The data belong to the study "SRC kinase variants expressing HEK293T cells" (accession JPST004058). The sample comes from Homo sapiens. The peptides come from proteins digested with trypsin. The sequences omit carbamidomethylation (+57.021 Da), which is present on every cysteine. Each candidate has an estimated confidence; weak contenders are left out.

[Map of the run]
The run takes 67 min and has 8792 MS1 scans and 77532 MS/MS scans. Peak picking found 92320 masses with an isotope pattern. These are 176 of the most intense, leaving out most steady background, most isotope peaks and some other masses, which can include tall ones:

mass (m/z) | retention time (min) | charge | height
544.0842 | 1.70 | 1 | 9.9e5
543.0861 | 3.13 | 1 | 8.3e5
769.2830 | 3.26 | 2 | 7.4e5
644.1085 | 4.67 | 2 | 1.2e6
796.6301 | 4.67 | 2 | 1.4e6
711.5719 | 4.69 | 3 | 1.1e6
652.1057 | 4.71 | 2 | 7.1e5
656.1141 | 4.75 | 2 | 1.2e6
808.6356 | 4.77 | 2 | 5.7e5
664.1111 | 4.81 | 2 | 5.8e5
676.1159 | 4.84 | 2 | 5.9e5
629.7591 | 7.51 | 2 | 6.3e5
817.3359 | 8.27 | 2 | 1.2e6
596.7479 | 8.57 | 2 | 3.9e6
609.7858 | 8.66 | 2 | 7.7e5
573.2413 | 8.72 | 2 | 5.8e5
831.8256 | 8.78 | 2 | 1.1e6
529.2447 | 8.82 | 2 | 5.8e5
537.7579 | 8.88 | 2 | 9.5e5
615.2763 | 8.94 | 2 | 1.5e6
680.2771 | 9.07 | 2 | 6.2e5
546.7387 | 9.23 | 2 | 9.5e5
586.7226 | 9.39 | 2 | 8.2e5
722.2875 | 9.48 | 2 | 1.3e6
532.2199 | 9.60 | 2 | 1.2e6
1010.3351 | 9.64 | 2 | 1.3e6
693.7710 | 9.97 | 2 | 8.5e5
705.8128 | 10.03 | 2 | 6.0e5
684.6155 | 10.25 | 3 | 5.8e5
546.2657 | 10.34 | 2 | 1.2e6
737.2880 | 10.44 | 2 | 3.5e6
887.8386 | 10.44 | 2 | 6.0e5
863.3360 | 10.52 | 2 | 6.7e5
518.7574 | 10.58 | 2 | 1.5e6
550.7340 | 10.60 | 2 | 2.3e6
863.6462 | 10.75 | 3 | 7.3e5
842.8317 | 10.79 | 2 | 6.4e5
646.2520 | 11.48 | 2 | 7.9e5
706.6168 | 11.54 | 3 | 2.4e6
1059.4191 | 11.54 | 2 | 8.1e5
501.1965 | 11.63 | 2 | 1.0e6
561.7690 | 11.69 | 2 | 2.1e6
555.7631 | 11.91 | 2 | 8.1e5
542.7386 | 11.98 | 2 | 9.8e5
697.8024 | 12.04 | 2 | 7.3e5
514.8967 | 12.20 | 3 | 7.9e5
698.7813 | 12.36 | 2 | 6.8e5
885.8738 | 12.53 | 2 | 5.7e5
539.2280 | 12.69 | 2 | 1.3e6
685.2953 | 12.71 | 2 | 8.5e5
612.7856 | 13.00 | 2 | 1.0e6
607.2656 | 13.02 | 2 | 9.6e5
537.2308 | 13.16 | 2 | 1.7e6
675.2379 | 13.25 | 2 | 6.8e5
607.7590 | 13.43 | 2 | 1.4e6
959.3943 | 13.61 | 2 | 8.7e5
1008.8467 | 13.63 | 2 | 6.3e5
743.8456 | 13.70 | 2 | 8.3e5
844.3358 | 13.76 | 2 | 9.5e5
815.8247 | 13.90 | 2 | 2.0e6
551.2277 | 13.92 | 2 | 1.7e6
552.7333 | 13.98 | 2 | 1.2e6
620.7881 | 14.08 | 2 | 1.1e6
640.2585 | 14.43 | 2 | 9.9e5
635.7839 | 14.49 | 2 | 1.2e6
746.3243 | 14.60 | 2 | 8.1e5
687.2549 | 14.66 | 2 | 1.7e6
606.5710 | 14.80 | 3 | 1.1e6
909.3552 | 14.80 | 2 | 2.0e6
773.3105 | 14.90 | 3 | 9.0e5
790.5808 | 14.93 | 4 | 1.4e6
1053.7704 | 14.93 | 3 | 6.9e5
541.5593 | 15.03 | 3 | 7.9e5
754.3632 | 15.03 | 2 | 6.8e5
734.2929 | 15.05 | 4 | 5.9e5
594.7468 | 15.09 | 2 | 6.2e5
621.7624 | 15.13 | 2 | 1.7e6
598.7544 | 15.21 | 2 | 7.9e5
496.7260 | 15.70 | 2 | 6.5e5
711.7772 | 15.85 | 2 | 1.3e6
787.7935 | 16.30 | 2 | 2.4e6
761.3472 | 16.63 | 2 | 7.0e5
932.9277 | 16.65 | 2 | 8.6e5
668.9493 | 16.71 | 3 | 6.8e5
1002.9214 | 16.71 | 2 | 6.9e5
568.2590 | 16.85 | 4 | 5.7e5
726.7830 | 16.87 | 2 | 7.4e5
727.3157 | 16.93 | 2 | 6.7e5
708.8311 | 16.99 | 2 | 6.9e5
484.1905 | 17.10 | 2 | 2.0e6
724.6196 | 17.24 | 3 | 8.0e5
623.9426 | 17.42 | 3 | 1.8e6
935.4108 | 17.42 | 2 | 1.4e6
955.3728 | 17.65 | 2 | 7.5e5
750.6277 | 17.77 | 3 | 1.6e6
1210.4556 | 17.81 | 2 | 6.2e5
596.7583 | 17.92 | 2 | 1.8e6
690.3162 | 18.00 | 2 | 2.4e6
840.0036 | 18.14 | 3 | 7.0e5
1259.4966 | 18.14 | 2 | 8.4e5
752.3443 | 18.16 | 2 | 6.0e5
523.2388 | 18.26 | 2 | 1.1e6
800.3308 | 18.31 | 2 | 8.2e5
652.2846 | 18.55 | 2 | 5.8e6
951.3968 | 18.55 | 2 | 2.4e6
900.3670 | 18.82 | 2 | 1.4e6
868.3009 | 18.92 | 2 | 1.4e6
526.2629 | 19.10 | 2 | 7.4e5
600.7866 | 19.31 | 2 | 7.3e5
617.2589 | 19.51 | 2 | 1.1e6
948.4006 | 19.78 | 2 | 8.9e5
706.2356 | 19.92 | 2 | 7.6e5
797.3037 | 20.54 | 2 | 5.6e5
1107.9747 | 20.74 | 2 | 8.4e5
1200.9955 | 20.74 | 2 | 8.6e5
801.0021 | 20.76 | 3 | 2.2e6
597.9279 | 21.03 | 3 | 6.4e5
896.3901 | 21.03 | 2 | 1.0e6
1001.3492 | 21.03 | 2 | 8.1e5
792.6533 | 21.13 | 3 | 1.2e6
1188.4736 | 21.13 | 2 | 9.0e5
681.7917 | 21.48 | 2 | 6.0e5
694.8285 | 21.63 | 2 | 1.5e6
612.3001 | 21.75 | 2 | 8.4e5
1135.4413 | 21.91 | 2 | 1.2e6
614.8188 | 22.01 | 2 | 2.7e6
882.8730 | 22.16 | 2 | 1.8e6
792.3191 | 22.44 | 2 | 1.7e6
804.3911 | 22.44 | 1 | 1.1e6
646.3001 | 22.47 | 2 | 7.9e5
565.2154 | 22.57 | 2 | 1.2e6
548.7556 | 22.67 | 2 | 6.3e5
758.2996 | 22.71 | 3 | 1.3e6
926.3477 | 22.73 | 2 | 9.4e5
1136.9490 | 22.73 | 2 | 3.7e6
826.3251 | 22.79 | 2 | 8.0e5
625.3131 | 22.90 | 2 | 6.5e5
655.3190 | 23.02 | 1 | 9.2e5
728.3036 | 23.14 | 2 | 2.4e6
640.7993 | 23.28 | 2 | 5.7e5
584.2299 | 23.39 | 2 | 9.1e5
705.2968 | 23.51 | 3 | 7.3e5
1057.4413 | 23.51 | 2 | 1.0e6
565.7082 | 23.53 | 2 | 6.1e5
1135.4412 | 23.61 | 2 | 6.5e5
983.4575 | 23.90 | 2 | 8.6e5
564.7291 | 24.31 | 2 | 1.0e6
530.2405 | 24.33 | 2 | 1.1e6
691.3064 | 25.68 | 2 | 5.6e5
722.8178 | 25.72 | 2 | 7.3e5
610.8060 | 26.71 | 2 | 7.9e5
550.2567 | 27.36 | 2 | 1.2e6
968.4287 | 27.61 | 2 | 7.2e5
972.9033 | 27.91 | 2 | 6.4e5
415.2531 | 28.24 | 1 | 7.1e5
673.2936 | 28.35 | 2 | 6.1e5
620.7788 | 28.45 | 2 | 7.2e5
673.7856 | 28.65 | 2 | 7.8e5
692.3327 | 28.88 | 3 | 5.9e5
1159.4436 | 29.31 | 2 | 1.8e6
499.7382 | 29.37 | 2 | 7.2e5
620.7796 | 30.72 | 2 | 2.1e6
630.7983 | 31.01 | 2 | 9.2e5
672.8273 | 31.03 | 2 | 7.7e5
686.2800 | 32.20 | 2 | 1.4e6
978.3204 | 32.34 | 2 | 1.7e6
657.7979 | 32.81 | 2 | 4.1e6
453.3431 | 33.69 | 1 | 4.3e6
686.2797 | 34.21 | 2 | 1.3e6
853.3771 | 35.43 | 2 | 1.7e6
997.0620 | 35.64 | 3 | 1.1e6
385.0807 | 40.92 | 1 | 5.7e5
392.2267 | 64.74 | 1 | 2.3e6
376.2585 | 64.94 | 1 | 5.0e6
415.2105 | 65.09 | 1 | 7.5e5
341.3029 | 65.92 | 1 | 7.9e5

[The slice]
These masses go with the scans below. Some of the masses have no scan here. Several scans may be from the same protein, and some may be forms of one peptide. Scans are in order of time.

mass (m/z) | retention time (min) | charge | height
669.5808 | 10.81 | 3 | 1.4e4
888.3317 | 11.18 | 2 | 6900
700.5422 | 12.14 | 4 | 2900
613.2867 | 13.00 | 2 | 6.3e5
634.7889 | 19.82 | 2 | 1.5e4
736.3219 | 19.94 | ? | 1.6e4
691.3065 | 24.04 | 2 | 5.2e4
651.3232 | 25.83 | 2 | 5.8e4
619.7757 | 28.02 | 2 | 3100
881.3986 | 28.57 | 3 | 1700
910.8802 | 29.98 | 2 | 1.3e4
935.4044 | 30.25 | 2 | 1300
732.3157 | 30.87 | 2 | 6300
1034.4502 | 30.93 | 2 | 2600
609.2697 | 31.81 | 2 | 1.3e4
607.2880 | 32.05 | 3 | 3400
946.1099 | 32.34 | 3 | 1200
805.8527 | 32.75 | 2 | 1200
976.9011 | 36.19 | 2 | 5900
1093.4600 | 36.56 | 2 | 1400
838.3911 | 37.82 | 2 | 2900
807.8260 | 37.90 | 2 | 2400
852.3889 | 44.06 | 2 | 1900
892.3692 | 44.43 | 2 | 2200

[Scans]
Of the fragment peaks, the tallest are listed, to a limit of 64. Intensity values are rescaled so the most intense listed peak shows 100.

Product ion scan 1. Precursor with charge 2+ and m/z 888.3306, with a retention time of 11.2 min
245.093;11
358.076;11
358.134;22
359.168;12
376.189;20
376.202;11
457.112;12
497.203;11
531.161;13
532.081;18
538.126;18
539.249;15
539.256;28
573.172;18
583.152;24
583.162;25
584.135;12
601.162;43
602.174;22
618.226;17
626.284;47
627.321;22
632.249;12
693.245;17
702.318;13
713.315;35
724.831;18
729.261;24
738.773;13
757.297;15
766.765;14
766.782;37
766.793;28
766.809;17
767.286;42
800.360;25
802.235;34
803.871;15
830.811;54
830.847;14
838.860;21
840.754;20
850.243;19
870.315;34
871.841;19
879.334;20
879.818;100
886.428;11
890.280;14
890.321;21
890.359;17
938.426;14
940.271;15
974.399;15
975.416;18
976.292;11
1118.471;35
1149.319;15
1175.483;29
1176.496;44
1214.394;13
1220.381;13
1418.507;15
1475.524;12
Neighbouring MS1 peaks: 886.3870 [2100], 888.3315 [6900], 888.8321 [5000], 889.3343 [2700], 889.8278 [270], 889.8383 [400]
Putative peptide: NQGGY(ph)GGSSSSSSYGSGR via the M+1 peak (fairly high)
Source protein: Heterogeneous nuclear ribonucleoprotein A1 (HNRNPA1, P09651) (or a close relative)
Annotation:
- y17(2+), 830.811
- y6, 626.284
- y13 13C, 1176.496
- y16(2+) 13C, 767.286
- y16(2+), 766.782
- y7, 713.315
- y12, 1118.471
- y13, 1175.483
- y5, 539.256
- y8, 800.360
- y15-18(2+), 729.261
- b5-17, 583.152
- p-98(2+), 838.860
- y4, 376.189
- p-17(2+), 879.334
- y10, 974.399
- y14, 1418.507
- y15, 1475.524
- y4-17, 359.168
- int(GGY(ph)), 358.076

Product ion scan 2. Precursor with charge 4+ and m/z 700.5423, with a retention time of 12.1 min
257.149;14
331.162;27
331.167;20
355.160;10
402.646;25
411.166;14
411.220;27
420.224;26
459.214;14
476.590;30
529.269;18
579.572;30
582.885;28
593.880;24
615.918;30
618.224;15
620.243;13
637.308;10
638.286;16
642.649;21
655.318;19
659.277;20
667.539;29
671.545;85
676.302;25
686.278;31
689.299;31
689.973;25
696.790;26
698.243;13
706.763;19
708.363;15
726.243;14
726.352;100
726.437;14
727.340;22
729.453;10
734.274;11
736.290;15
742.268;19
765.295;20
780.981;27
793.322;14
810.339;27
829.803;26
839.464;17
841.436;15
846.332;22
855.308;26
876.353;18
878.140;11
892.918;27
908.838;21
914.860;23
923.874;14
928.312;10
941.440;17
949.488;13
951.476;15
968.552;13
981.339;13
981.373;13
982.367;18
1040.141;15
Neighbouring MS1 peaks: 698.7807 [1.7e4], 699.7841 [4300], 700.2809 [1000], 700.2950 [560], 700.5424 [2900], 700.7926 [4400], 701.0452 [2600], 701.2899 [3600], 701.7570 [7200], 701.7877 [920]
Putative peptide: KSDGACDS(ph)PSSDKENSSQIAQDHQK (medium); KSDGACDSPS(ph)SDKENSSQIAQDHQK (very low); KSDGACDSPSS(ph)DKENSSQIAQDHQK (very low)
The doubt is over which residue is modified.
Source protein: Tyrosine-protein kinase BAZ1B (BAZ1B, Q9UIG0)
Annotation for the first candidate:
- y6, 726.352
- y18(3+), 689.299
- b3, 331.162
- y16-17(2+), 892.918
- y7-18(2+), 411.220
- y20(3+), 780.981
- b15(2+), 829.803
- y7(2+), 420.224
- b13-98(2+), 659.277
- y5, 655.318
- y17-17(2+), 941.440
- y5-17, 638.286
- b5, 459.214
- y8-18, 949.488
- b7, 734.274
- y6-17(2+), 355.160
- y5-18, 637.308

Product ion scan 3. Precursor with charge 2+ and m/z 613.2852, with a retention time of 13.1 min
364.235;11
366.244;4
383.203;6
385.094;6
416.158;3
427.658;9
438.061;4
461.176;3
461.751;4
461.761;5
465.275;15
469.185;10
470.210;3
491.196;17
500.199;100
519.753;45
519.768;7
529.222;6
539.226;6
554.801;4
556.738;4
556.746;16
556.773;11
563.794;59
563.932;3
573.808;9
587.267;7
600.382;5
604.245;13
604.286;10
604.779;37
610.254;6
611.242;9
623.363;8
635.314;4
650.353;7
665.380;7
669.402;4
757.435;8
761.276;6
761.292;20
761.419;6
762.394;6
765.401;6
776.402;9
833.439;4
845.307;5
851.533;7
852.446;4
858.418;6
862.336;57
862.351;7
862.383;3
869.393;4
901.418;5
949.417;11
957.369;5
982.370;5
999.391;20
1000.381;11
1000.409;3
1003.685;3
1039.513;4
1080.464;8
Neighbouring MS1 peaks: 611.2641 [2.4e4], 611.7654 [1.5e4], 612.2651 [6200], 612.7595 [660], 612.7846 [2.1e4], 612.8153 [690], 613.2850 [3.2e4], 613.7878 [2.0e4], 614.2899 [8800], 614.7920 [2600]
Putative peptide: IIHTGENAY(ph)K (high)
Source protein: Zinc finger protein 724 (ZNF724, A8MTY0)
Annotation:
- y8(2+), 500.199
- y7, 862.336
- p-17(2+), 604.779
- y6, 761.292
- y8, 999.391
- y8-18(2+), 491.196
- y9(2+), 556.746
- b4, 465.275
- b3, 364.235
- p-18(2+), 604.286
- b7(2+), 383.203
- b7, 765.401
- y7-17, 845.307
- y8-17, 982.370
- y3, 461.176

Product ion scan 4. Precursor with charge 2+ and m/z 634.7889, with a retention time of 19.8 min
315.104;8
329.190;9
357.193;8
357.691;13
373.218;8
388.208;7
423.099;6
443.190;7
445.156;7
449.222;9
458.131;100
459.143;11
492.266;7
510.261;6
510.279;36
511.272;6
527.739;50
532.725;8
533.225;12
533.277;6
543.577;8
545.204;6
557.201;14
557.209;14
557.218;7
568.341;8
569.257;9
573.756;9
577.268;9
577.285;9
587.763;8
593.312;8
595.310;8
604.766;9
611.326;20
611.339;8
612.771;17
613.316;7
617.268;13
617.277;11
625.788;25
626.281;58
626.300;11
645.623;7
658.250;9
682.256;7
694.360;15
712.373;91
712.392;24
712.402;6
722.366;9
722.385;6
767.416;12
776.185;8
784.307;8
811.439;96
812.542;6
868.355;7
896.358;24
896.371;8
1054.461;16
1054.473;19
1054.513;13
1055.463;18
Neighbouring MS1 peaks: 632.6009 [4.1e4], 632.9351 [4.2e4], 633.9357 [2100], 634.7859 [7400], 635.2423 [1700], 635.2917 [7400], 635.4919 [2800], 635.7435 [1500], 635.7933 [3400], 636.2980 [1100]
Putative peptide: DVY(ph)VTTHTPR (high)
Source protein: E3 ubiquitin-protein ligase RNF4 (RNF4, P78317)
Annotation:
- b3, 458.131
- y7, 811.439
- y6, 712.373
- p-17(2+), 626.281
- y8(2+), 527.739
- y4, 510.279
- p-18(2+), 625.788
- b7, 896.358
- y5, 611.326
- y8, 1054.473
- y6-18, 694.360
- b4, 557.201
- y9(2+), 577.268
- b5, 658.250
- y5-18, 593.312
- y3, 373.218
- a7, 868.355
- y4-18, 492.266
- int(Y(ph)VTT), 545.204

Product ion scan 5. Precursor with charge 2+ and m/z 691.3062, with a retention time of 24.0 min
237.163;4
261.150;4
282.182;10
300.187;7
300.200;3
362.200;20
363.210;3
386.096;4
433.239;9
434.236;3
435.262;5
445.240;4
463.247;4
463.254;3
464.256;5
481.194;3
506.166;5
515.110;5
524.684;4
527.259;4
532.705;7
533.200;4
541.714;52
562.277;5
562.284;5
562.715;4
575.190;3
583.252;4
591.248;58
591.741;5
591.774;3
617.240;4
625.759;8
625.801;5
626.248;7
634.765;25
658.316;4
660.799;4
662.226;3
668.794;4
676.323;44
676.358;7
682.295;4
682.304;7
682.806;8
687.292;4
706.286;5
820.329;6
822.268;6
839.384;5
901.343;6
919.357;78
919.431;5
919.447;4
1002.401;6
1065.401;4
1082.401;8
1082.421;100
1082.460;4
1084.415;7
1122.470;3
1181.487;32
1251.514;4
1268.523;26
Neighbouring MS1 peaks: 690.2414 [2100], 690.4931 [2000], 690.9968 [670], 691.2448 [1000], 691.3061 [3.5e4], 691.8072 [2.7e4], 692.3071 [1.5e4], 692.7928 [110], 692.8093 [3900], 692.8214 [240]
Putative peptide: ISVYY(ph)NEATGGK (high)
Source protein: Tubulin beta chain (TUBB, P07437)
Annotation:
- y9, 1082.421
- y8, 919.357
- y10(2+), 591.248
- y9(2+), 541.714
- y7, 676.323
- y10, 1181.487
- y11, 1268.523
- y11(2+), 634.765
- y4, 362.200
- b3-18, 282.182
- y5, 433.239
- p-18(2+) 13C, 682.806
- y11-18(2+), 625.759
- y11-17(2+), 626.248
- y9-18(2+), 532.705
- p-18(2+), 682.304
- b8-18, 1002.401
- y8-18, 901.343
- b6, 820.329
- y6, 562.284
- a4, 435.262
- int(VYY(ph)), 506.166
- b5, 706.286
- y9-17(2+), 533.200
- y7-18, 658.316
- y9-17, 1065.401
- b4, 463.254

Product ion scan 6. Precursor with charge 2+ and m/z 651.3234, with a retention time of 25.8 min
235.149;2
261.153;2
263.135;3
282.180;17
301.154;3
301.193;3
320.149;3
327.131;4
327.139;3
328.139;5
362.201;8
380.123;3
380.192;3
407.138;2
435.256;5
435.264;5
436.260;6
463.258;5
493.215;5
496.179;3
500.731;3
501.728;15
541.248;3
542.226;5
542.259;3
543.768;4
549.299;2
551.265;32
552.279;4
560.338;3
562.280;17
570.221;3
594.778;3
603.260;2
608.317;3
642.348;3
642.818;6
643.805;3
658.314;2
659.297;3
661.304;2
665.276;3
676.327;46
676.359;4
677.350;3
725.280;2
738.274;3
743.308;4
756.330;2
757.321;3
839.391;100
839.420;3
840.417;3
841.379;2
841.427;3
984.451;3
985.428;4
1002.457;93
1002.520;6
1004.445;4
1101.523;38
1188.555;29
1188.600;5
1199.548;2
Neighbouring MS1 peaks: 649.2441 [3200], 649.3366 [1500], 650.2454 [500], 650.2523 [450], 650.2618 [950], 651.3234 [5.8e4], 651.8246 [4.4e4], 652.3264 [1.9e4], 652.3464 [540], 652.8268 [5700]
Compared with scan 5, this peptide measures about 79.97 Da lighter. Recurring here: scan 5's b4, y4, y6 and y7. Shifted by that mass, divided by the ion's charge: scan 5's y8 to 839.391, y9 to 1002.457, y9(2+) to 501.728, y10 to 1101.523, y10(2+) to 551.265.
Putative peptide: ISVYYNEATGGK (high)
Source protein: Tubulin beta chain (TUBB, P07437)
Annotation:
- y8, 839.391
- y9, 1002.457
- y7, 676.327
- y10, 1101.523
- y10(2+), 551.265
- y11, 1188.555
- b3-18, 282.180
- y6, 562.280
- y9(2+), 501.728
- y4, 362.201
- p-17(2+), 642.818
- a4, 435.264
- b4, 463.258
- y9-17(2+), 493.215
- y9-17, 985.428
- int(YY), 327.131
- y9-18, 984.451
- y11(2+), 594.778
- b5-18, 608.317
- int(YYNE), 570.221
- y10-18(2+), 542.259
- y7-17, 659.297
- y3, 261.153
- y7-18, 658.314

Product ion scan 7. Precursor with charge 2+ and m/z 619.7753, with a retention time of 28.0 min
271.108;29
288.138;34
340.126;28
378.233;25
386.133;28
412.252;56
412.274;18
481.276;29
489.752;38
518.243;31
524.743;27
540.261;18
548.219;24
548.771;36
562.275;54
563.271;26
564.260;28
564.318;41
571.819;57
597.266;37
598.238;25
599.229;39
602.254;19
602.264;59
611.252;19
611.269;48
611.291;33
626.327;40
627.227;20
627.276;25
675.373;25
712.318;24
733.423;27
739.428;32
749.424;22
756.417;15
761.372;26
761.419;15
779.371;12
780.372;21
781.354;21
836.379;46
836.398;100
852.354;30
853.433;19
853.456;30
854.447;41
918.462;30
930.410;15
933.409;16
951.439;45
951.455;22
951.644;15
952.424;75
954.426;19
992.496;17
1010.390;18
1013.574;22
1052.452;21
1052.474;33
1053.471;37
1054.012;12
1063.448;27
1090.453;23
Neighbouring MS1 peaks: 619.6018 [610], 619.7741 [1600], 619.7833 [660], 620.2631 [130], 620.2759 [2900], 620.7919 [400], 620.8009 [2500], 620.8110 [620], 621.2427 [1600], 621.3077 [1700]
Putative peptide: WTDGSLS(ph)PPAK (fairly high)
Source protein: Rho guanine nucleotide exchange factor 11 (ARHGEF11, O15085)
Annotation:
- y8, 836.398
- y4, 412.252
- p-17(2+), 611.269
- y9, 951.439
- y10 13C, 1053.471
- b2, 288.138
- y10, 1052.474
- y5-98, 481.276
- y7-18, 761.372
- y9-98, 853.433
- y9-18, 933.409
- y7, 779.371

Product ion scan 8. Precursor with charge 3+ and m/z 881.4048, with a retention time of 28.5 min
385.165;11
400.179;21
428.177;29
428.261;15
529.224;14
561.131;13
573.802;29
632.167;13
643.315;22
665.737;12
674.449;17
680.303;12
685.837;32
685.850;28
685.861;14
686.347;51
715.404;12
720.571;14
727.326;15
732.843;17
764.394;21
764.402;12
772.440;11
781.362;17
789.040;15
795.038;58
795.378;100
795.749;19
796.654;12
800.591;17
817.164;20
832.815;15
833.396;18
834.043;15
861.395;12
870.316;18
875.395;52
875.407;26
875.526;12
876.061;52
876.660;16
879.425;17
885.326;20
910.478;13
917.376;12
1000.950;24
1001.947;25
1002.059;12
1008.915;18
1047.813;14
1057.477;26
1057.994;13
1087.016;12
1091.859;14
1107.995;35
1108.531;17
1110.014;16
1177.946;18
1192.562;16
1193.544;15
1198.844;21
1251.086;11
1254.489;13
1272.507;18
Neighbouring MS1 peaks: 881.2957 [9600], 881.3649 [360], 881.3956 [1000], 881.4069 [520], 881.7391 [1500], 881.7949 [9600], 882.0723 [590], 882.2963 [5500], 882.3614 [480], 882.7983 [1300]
Putative peptide: GSDPATLY(ph)GSSGVPEPHPGEPVQQR (fairly high)
Source protein: Chromatin remodeling regulator CECR2 (CECR2, Q9BXF3)
Annotation:
- y22(3+) 13C, 795.378
- y22(3+), 795.038
- p-18(3+), 875.395
- y20(2+), 1107.995
- b5, 428.177
- y12(2+), 685.850
- y19(2+), 1057.477
- y18(2+), 1000.950
- a5, 400.179
- b8, 885.326
- b13, 1272.507
- y17(2+), 879.425
- b6, 529.224
- y8, 910.478
- b13-18, 1254.489

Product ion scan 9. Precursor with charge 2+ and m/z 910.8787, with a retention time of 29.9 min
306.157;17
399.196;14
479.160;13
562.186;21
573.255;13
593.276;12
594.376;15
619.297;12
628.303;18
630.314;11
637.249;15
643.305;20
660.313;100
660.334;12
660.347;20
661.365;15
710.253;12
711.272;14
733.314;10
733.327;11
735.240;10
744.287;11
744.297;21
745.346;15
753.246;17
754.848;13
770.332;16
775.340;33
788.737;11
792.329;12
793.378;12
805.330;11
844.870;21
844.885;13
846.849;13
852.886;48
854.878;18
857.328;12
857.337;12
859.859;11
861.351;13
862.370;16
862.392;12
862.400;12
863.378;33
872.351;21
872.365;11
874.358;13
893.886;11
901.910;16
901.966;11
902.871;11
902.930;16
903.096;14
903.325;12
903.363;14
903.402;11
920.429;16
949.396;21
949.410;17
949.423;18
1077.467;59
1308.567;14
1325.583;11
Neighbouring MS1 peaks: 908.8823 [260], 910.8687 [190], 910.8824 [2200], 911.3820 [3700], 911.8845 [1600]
Putative peptide: QSS(ph)LTFQSSDPEQMR (low); QS(ph)SLTFQSSDPEQMR (low)
The doubt is over which residue is modified.
Source protein: Cordon-bleu protein-like 1 (COBLL1, Q53SF7)
Annotation for the first candidate:
- y5, 660.313
- y9, 1077.467
- y6, 775.340
- b6, 744.297
- b7, 872.351
- y2, 306.157
- y8, 949.410
- y7, 862.370
- y11-17, 1308.567
- y14(2+), 846.849
- b4-17, 479.160
- y11, 1325.583

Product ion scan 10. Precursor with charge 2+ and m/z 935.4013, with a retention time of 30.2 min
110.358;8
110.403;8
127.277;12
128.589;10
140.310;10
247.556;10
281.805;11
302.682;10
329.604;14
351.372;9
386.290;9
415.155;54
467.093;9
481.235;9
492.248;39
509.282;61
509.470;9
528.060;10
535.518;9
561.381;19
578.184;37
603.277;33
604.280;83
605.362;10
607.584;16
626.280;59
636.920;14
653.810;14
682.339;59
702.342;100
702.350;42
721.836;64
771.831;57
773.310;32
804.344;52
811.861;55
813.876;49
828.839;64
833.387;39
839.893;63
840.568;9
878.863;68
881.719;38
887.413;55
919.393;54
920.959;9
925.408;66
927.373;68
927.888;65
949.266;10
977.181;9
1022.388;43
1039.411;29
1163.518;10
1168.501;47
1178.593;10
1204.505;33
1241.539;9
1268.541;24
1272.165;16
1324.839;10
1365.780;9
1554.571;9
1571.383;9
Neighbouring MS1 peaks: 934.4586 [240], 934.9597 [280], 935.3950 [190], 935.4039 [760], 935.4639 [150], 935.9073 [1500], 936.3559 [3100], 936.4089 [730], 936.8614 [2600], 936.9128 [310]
Putative peptide: LTEMQVESSYYS(ph)PQK (very low); LTEMQVESSY(ph)YSPQK (very low); LTEMQVESSYY(ph)SPQK (very low)
The doubt is over which residue is modified.
Source protein: Intermembrane lipid transfer protein VPS13B (VPS13B, Q7Z7G8)
Annotation for the first candidate:
- y14(2+), 878.863
- b10, 1168.501
- y8-17, 1022.388
- b6, 702.350
- b5, 603.277
- y8, 1039.411

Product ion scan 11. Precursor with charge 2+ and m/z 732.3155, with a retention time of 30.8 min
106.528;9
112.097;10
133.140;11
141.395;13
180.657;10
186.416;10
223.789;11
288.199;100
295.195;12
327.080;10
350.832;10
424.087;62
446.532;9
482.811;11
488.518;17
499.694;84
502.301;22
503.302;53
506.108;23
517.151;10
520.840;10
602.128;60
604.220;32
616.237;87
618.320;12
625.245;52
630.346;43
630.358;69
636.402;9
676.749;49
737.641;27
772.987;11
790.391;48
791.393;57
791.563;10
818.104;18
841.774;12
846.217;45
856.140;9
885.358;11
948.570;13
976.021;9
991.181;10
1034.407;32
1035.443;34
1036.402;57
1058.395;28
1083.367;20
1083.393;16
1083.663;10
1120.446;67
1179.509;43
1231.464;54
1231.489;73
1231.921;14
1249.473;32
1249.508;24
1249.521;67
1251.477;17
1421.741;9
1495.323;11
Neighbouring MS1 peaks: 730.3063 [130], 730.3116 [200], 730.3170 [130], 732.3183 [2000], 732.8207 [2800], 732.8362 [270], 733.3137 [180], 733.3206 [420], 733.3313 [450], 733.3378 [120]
Putative peptide: TIESY(ph)CQDVLR (fairly high); TIES(ph)YCQDVLR (very low)
The doubt is over which residue is modified.
Source protein: Guanine nucleotide-binding protein-like 3-like protein (GNL3L, Q9NVN8)
Annotation for the first candidate:
- y2, 288.199
- y9-18(2+), 616.237
- y9-18, 1231.489
- y5, 630.358
- y8, 1120.446
- y9(2+), 625.245
- y6, 790.391
- y9, 1249.508
- y4, 502.301

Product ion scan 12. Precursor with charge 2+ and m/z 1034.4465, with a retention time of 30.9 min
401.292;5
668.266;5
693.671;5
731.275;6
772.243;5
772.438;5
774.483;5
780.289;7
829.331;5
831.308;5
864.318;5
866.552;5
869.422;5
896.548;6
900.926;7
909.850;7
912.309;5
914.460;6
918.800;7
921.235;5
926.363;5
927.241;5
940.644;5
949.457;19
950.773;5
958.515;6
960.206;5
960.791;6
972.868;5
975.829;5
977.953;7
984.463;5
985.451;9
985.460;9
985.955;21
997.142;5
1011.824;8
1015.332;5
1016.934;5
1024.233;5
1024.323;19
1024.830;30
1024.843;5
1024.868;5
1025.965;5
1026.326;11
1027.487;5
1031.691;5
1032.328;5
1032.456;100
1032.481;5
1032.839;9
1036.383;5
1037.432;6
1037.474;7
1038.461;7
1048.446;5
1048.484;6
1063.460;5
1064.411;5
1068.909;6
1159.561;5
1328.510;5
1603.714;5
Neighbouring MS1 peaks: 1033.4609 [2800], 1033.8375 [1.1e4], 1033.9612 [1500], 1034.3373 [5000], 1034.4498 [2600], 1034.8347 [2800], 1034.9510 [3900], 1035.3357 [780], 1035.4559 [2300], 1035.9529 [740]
Putative peptide: ELGS(ph)PTDEDSGQDQQLLR (medium); ELGSPT(ph)DEDSGQDQQLLR (very low)
The doubt is over which residue is modified.
Source protein: Peroxisome proliferator-activated receptor gamma coactivator 1-beta (PPARGC1B, Q86YN6)
Annotation for the first candidate:
- p-98(2+) 13C, 985.955
- p-98(2+), 985.460
- b7, 780.289
- y3, 401.292
- y10, 1159.561
- y6, 772.438
- b9-98, 926.363

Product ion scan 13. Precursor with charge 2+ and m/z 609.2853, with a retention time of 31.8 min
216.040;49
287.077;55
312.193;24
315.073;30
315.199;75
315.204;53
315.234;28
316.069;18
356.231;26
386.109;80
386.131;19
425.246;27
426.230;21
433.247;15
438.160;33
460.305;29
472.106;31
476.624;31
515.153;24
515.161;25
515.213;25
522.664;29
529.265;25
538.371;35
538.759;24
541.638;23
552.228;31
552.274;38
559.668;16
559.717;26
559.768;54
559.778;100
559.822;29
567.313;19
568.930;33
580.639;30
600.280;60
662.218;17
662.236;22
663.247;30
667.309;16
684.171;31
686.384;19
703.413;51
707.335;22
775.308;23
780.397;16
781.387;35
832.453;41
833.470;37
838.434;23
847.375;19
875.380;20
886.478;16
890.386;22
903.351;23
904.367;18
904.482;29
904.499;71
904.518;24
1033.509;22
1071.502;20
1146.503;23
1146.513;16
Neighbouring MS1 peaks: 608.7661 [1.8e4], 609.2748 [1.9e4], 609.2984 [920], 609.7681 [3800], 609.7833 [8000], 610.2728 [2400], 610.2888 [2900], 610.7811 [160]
Putative peptide: AY(ph)AEFLQPAK (high)
Source protein: Coiled-coil domain-containing protein R3HCC1L (R3HCC1L, Q7Z5L2)
Annotation:
- b3, 386.109
- p-18(2+), 600.280
- a2, 287.077
- y3, 315.204
- y6, 703.413
- imm(Y(ph)), 216.040
- y7, 832.453
- b2, 315.073
- y4-18, 425.246
- b4, 515.153
- b7, 903.351
- b6, 775.308
- y4-17, 426.230
- y6-17, 686.384
- b5, 662.218
- y9, 1146.513
- y8-17, 886.478

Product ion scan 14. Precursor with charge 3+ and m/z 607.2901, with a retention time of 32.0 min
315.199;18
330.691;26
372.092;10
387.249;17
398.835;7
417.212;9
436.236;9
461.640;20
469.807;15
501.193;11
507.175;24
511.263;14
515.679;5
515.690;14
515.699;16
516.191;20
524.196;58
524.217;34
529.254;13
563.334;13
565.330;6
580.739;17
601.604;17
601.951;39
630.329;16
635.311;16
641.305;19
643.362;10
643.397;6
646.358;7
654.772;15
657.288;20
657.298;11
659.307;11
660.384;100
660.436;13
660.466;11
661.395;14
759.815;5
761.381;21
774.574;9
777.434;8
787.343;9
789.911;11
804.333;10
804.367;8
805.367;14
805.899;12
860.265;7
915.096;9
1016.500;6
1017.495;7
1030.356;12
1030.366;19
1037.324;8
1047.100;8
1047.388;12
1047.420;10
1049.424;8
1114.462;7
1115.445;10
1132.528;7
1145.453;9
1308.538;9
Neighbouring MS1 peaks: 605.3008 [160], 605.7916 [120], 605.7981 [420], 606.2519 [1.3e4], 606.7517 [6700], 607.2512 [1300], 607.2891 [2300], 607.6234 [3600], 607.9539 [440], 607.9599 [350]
Putative peptide: QRDQEFY(ph)IPYRPK (fairly high)
Source protein: ATP-dependent RNA helicase DDX54 (DDX54, Q8TDD1)
Annotation:
- y5, 660.384
- b7(2+), 524.196
- y5(2+), 330.691
- b7-17, 1030.366
- b8(2+), 580.739
- p-17(3+), 601.604
- b7-17(2+), 515.690
- y4, 563.334
- b7, 1047.388
- b5, 657.298
- y5-17, 643.362
- b6-17, 787.343
- b6, 804.367
- y7, 1016.500

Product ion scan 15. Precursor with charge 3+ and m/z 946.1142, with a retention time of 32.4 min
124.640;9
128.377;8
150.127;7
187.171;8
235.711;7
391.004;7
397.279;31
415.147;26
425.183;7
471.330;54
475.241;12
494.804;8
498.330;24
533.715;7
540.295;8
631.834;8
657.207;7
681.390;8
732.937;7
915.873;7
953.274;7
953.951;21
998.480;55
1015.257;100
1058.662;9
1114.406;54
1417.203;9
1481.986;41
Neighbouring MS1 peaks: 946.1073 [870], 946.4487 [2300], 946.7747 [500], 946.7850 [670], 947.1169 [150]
Putative peptide: LLGLTPPEGGAGDRSEEEASSTEKPT(ph)K (very low); LLGLTPPEGGAGDRSEEEAS(ph)STEKPTK (very low); LLGLTPPEGGAGDRSEEEASS(ph)TEKPTK (very low); LLGLTPPEGGAGDRS(ph)EEEASSTEKPTK (very low)
The doubt is over which residue is modified.
Source protein: Nucleolar protein 12 (NOL12, Q9UGY1), if the peptide is right
Annotation for the first candidate:
- b4, 397.279
- b5, 498.330
- y3, 425.183

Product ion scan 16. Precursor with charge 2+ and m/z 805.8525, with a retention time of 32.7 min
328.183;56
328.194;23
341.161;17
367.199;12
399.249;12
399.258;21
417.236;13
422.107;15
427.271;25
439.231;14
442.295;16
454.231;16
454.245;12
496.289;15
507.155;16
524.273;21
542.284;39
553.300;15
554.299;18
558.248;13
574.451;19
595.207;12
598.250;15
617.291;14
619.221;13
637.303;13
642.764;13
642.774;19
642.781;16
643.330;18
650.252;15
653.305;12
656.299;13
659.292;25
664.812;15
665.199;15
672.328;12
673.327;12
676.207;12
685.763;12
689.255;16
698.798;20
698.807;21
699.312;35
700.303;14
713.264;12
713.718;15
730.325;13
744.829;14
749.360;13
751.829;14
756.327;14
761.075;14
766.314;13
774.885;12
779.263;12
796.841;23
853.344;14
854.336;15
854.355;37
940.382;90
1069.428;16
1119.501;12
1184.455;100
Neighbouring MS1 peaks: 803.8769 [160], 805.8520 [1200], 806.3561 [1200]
Putative peptide: VDLVDESGY(ph)VSGYK (high)
Source protein: Tubulin polymerization-promoting protein (TPPP, O94811)
Annotation:
- y10, 1184.455
- y8, 940.382
- b5, 542.284
- y12(2+) 13C, 699.312
- y12(2+), 698.807
- b5-18, 524.273
- y4, 454.231
- y9, 1069.428
- y5, 553.300
- y7, 853.344
- y13(2+), 756.327
- y3, 367.199

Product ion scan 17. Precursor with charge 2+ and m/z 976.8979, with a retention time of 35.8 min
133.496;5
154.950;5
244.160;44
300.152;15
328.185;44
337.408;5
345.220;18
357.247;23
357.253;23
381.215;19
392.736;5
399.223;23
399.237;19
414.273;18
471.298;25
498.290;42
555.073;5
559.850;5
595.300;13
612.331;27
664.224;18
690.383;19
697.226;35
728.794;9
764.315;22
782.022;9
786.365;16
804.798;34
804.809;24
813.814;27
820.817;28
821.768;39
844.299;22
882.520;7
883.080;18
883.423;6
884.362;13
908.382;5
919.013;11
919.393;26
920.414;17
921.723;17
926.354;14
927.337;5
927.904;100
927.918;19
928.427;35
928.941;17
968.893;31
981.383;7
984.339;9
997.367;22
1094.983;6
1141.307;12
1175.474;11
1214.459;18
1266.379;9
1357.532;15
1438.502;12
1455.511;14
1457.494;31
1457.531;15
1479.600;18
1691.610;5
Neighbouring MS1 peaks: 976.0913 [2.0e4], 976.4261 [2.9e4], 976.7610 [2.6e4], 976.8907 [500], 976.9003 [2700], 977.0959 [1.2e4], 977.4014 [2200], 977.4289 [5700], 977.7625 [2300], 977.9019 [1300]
Putative peptide: VVEAVNSDS(ph)DS(ph)EFGIPK (low); VVEAVNS(ph)DSDS(ph)EFGIPK (very low); VVEAVNS(ph)DS(ph)DSEFGIPK (very low)
The doubt is over which residue is modified.
Source protein: DNA topoisomerase 2-beta (TOP2B, Q02880)
Annotation for the first candidate:
- b3, 328.185
- b5, 498.290
- p-98(2+) 13C, 928.427
- y14-17(2+), 804.798
- b6, 612.331
- b4, 399.223
- y3, 357.247
- y14-98(2+), 764.315
- y6, 690.383
- b4-18, 381.215
- p-98(2+), 927.918
- y4, 414.273
- y12-98, 1357.532
- int(VEA), 300.152
- y12, 1455.511
- b6-17, 595.300
- y12-17, 1438.502
- y13-98(2+), 728.794
- b9, 981.383
- b9-98, 883.423
- b15-18, 1691.610

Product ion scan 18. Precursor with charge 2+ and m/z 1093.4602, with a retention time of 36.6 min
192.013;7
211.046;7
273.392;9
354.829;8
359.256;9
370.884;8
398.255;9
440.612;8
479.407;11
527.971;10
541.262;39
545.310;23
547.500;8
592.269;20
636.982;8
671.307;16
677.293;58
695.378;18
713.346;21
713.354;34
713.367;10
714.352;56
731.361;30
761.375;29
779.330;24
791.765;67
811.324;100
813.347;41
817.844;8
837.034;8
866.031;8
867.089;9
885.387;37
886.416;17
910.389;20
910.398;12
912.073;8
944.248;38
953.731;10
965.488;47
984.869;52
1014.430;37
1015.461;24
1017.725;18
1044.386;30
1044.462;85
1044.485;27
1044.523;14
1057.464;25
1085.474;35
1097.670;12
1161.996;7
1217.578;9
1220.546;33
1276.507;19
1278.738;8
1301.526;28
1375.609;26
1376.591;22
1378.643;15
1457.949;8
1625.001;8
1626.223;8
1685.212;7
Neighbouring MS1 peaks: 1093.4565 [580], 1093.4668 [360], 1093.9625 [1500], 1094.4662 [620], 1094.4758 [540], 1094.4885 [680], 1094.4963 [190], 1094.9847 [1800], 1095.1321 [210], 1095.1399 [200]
Putative peptide: ASPITNDGEDEFVPS(ph)DGLDK (fairly high)
Source protein: DNA topoisomerase 2-beta (TOP2B, Q02880)
Annotation:
- y7, 811.324
- int(PITND), 541.262
- b9, 885.387
- y18(2+), 1014.430
- y11, 1301.526
- p-98(2+), 1044.485
- b13, 1375.609
- y9, 1057.464
- y7-98, 713.346
- y8, 910.389
- b12, 1276.507

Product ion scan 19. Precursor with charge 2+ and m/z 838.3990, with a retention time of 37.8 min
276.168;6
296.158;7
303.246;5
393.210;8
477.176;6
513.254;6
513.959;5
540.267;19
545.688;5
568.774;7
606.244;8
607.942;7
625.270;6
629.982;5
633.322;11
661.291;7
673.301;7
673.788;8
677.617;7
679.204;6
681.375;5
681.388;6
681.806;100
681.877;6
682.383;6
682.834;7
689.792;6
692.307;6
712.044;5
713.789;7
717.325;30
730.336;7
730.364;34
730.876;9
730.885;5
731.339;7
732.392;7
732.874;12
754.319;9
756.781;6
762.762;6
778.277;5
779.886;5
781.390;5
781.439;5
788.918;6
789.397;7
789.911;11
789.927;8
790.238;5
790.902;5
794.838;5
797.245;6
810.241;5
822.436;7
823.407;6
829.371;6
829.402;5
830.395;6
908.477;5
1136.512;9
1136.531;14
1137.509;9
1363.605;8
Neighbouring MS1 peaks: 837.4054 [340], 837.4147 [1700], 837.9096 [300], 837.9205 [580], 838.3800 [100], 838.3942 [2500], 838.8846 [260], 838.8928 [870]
Putative peptide: ELAPEPWVERAT(ph)PT (medium); ELAPEPWVERATPT(ph) (very low)
The doubt is over which residue is modified.
Source protein: Protein HGH1 homolog (HGH1, Q9BTY7)
Annotation for the first candidate:
- y11(2+), 681.806
- y12(2+), 717.325
- b5, 540.267
- y6, 754.319
- y9, 1136.512
- y9 13C, 1137.509
- b4-18, 393.210
- b3-18, 296.158
- y11-17(2+), 673.301
- p-98(2+), 789.397
- b12(2+), 730.336
- y5, 625.270
- b7, 823.407

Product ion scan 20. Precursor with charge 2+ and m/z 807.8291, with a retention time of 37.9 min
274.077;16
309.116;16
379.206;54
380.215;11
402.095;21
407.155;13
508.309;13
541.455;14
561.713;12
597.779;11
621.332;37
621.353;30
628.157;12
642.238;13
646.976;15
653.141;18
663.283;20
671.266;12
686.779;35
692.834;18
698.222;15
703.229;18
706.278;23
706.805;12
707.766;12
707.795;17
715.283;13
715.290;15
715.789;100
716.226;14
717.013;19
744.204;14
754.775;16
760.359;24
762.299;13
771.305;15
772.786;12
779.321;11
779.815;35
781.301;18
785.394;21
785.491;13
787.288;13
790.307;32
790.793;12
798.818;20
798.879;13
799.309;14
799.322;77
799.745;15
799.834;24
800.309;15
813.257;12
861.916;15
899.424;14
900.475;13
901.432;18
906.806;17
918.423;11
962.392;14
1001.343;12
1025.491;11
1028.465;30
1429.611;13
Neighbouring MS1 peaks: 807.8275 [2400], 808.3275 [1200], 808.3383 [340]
Putative peptide: GQGTY(ph)EDYLEGFR (fairly high); GQGT(ph)YEDYLEGFR (very low)
The doubt is over which residue is modified.
Source protein: Myosin light chain 6B (MYL6B, P14649)
Annotation for the first candidate:
- y3, 379.206
- y5, 621.332
- y10(2+), 686.779
- y8, 1028.465
- y11-18(2+), 706.278
- p-18(2+), 798.818
- y11(2+), 715.290
- b6-18, 698.222
- b6, 716.226
- p-17(2+), 799.309
- y7, 899.424
- b7-18, 813.257
- y12(2+), 779.321

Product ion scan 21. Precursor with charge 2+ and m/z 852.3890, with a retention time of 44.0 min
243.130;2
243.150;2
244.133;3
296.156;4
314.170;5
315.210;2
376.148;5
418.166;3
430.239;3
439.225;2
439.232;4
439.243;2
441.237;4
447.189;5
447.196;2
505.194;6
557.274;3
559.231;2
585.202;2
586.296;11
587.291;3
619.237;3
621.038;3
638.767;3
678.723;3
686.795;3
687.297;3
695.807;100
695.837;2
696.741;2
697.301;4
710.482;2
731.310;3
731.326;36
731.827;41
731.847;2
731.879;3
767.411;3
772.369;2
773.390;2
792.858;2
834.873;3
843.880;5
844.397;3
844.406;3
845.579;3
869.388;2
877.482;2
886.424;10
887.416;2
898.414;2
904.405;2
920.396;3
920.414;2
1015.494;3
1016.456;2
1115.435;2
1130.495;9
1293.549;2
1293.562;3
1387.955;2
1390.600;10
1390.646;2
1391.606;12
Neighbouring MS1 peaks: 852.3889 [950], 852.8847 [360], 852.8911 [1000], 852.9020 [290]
Putative peptide: ELAPYDENWFYTR (high)
Source protein: Small ribosomal subunit protein eS19 (RPS19, P39019)
Annotation:
- y10(2+), 695.807
- y11(2+) 13C, 731.827
- y11(2+), 731.326
- y10 13C, 1391.606
- y4, 586.296
- y6, 886.424
- y10, 1390.600
- y8, 1130.495
- int(PYDE), 505.194
- p-17(2+), 843.880
- int(PYD), 376.148
- b3, 314.170
- int(APYD), 447.189
- y3, 439.232
- b3-18, 296.156
- y10-17(2+), 687.297
- y9-17(2+), 638.767
- y10-18(2+), 686.795
- int(PYDEN), 619.237
- y6-17, 869.388
- b2, 243.130
- y5, 772.369
- y9, 1293.549

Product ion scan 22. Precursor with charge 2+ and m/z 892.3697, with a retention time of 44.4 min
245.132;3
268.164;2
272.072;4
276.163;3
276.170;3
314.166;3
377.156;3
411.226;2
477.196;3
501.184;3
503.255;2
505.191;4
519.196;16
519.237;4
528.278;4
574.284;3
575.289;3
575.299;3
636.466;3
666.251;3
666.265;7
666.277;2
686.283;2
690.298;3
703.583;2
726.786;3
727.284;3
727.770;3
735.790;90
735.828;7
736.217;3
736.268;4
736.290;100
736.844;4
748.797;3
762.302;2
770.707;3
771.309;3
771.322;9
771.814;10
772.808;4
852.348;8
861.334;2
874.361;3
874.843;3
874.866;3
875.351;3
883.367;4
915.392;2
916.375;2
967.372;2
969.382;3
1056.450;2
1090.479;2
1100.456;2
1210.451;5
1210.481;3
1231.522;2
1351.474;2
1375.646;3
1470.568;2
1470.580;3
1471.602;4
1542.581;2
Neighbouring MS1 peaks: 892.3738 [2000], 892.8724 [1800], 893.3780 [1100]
Relative to scan 21, this peptide measures about 79.96 Da heavier. Recurring here: scan 21's b3. Shifted by that mass: that scan's y3 to 519.196, y4 to 666.265, y5 to 852.348, y8 to 1210.451, y10 to 1470.568.
Putative peptide: ELAPYDENWFY(ph)TR (high)
Source protein: Small ribosomal subunit protein eS19 (RPS19, P39019)
Annotation:
- y10(2+), 735.790
- y3, 519.196
- y5, 852.348
- y4, 666.265
- y8, 1210.451
- p-18(2+), 883.367
- int(PYDE), 505.191
- y11(2+), 771.309
- y3-18, 501.184
- y10-17(2+), 727.284
- b3, 314.166
- b5, 574.284
- y2, 276.170
- y10-18(2+), 726.786
- b9-18, 1100.456
- y11-18(2+), 762.302
- b4, 411.226
- y10, 1470.568

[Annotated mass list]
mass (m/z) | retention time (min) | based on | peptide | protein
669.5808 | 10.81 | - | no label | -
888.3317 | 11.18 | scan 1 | NQGGY(ph)GGSSSSSSYGSGR via the M+1 peak | HNRNPA1 (or a close relative)
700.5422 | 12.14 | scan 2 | KSDGACDS(ph)PSSDKENSSQIAQDHQK (site uncertain) | BAZ1B
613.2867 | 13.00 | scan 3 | IIHTGENAY(ph)K | ZNF724
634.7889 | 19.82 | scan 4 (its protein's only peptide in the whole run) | DVY(ph)VTTHTPR | RNF4 (rests on one peptide)
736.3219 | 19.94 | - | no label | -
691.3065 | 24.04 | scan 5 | ISVYY(ph)NEATGGK | TUBB
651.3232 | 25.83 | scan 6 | ISVYYNEATGGK | TUBB
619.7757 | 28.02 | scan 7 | WTDGSLS(ph)PPAK | ARHGEF11
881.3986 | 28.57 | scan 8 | GSDPATLY(ph)GSSGVPEPHPGEPVQQR | CECR2
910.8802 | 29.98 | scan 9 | QSS(ph)LTFQSSDPEQMR (site uncertain) | COBLL1
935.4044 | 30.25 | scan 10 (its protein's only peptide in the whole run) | LTEMQVESSYYS(ph)PQK (site uncertain) | VPS13B (rests on one peptide)
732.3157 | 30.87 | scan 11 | TIESY(ph)CQDVLR (site uncertain) | GNL3L
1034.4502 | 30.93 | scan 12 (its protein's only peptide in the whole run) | ELGS(ph)PTDEDSGQDQQLLR (site uncertain) | PPARGC1B (rests on one peptide)
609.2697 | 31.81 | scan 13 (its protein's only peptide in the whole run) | AY(ph)AEFLQPAK | R3HCC1L (rests on one peptide)
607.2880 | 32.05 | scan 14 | QRDQEFY(ph)IPYRPK | DDX54
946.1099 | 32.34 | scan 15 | LLGLTPPEGGAGDRSEEEASSTEKPT(ph)K (only a guess) | NOL12, if the peptide is right
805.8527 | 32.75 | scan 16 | VDLVDESGY(ph)VSGYK | TPPP
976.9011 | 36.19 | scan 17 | VVEAVNSDS(ph)DS(ph)EFGIPK (site uncertain) | TOP2B
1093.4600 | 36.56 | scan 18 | ASPITNDGEDEFVPS(ph)DGLDK | TOP2B
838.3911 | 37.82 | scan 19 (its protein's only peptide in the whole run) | ELAPEPWVERAT(ph)PT (site uncertain) | HGH1 (rests on one peptide)
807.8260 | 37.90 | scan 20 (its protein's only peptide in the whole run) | GQGTY(ph)EDYLEGFR (site uncertain) | MYL6B (rests on one peptide)
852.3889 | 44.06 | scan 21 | ELAPYDENWFYTR | RPS19
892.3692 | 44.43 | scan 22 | ELAPYDENWFY(ph)TR | RPS19

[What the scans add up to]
- Scans 17 and 18: 2 peptides of DNA topoisomerase 2-beta (TOP2B, Q02880). These scans cover residues 1399-1418 and 1516-1532 of its 1626 residues.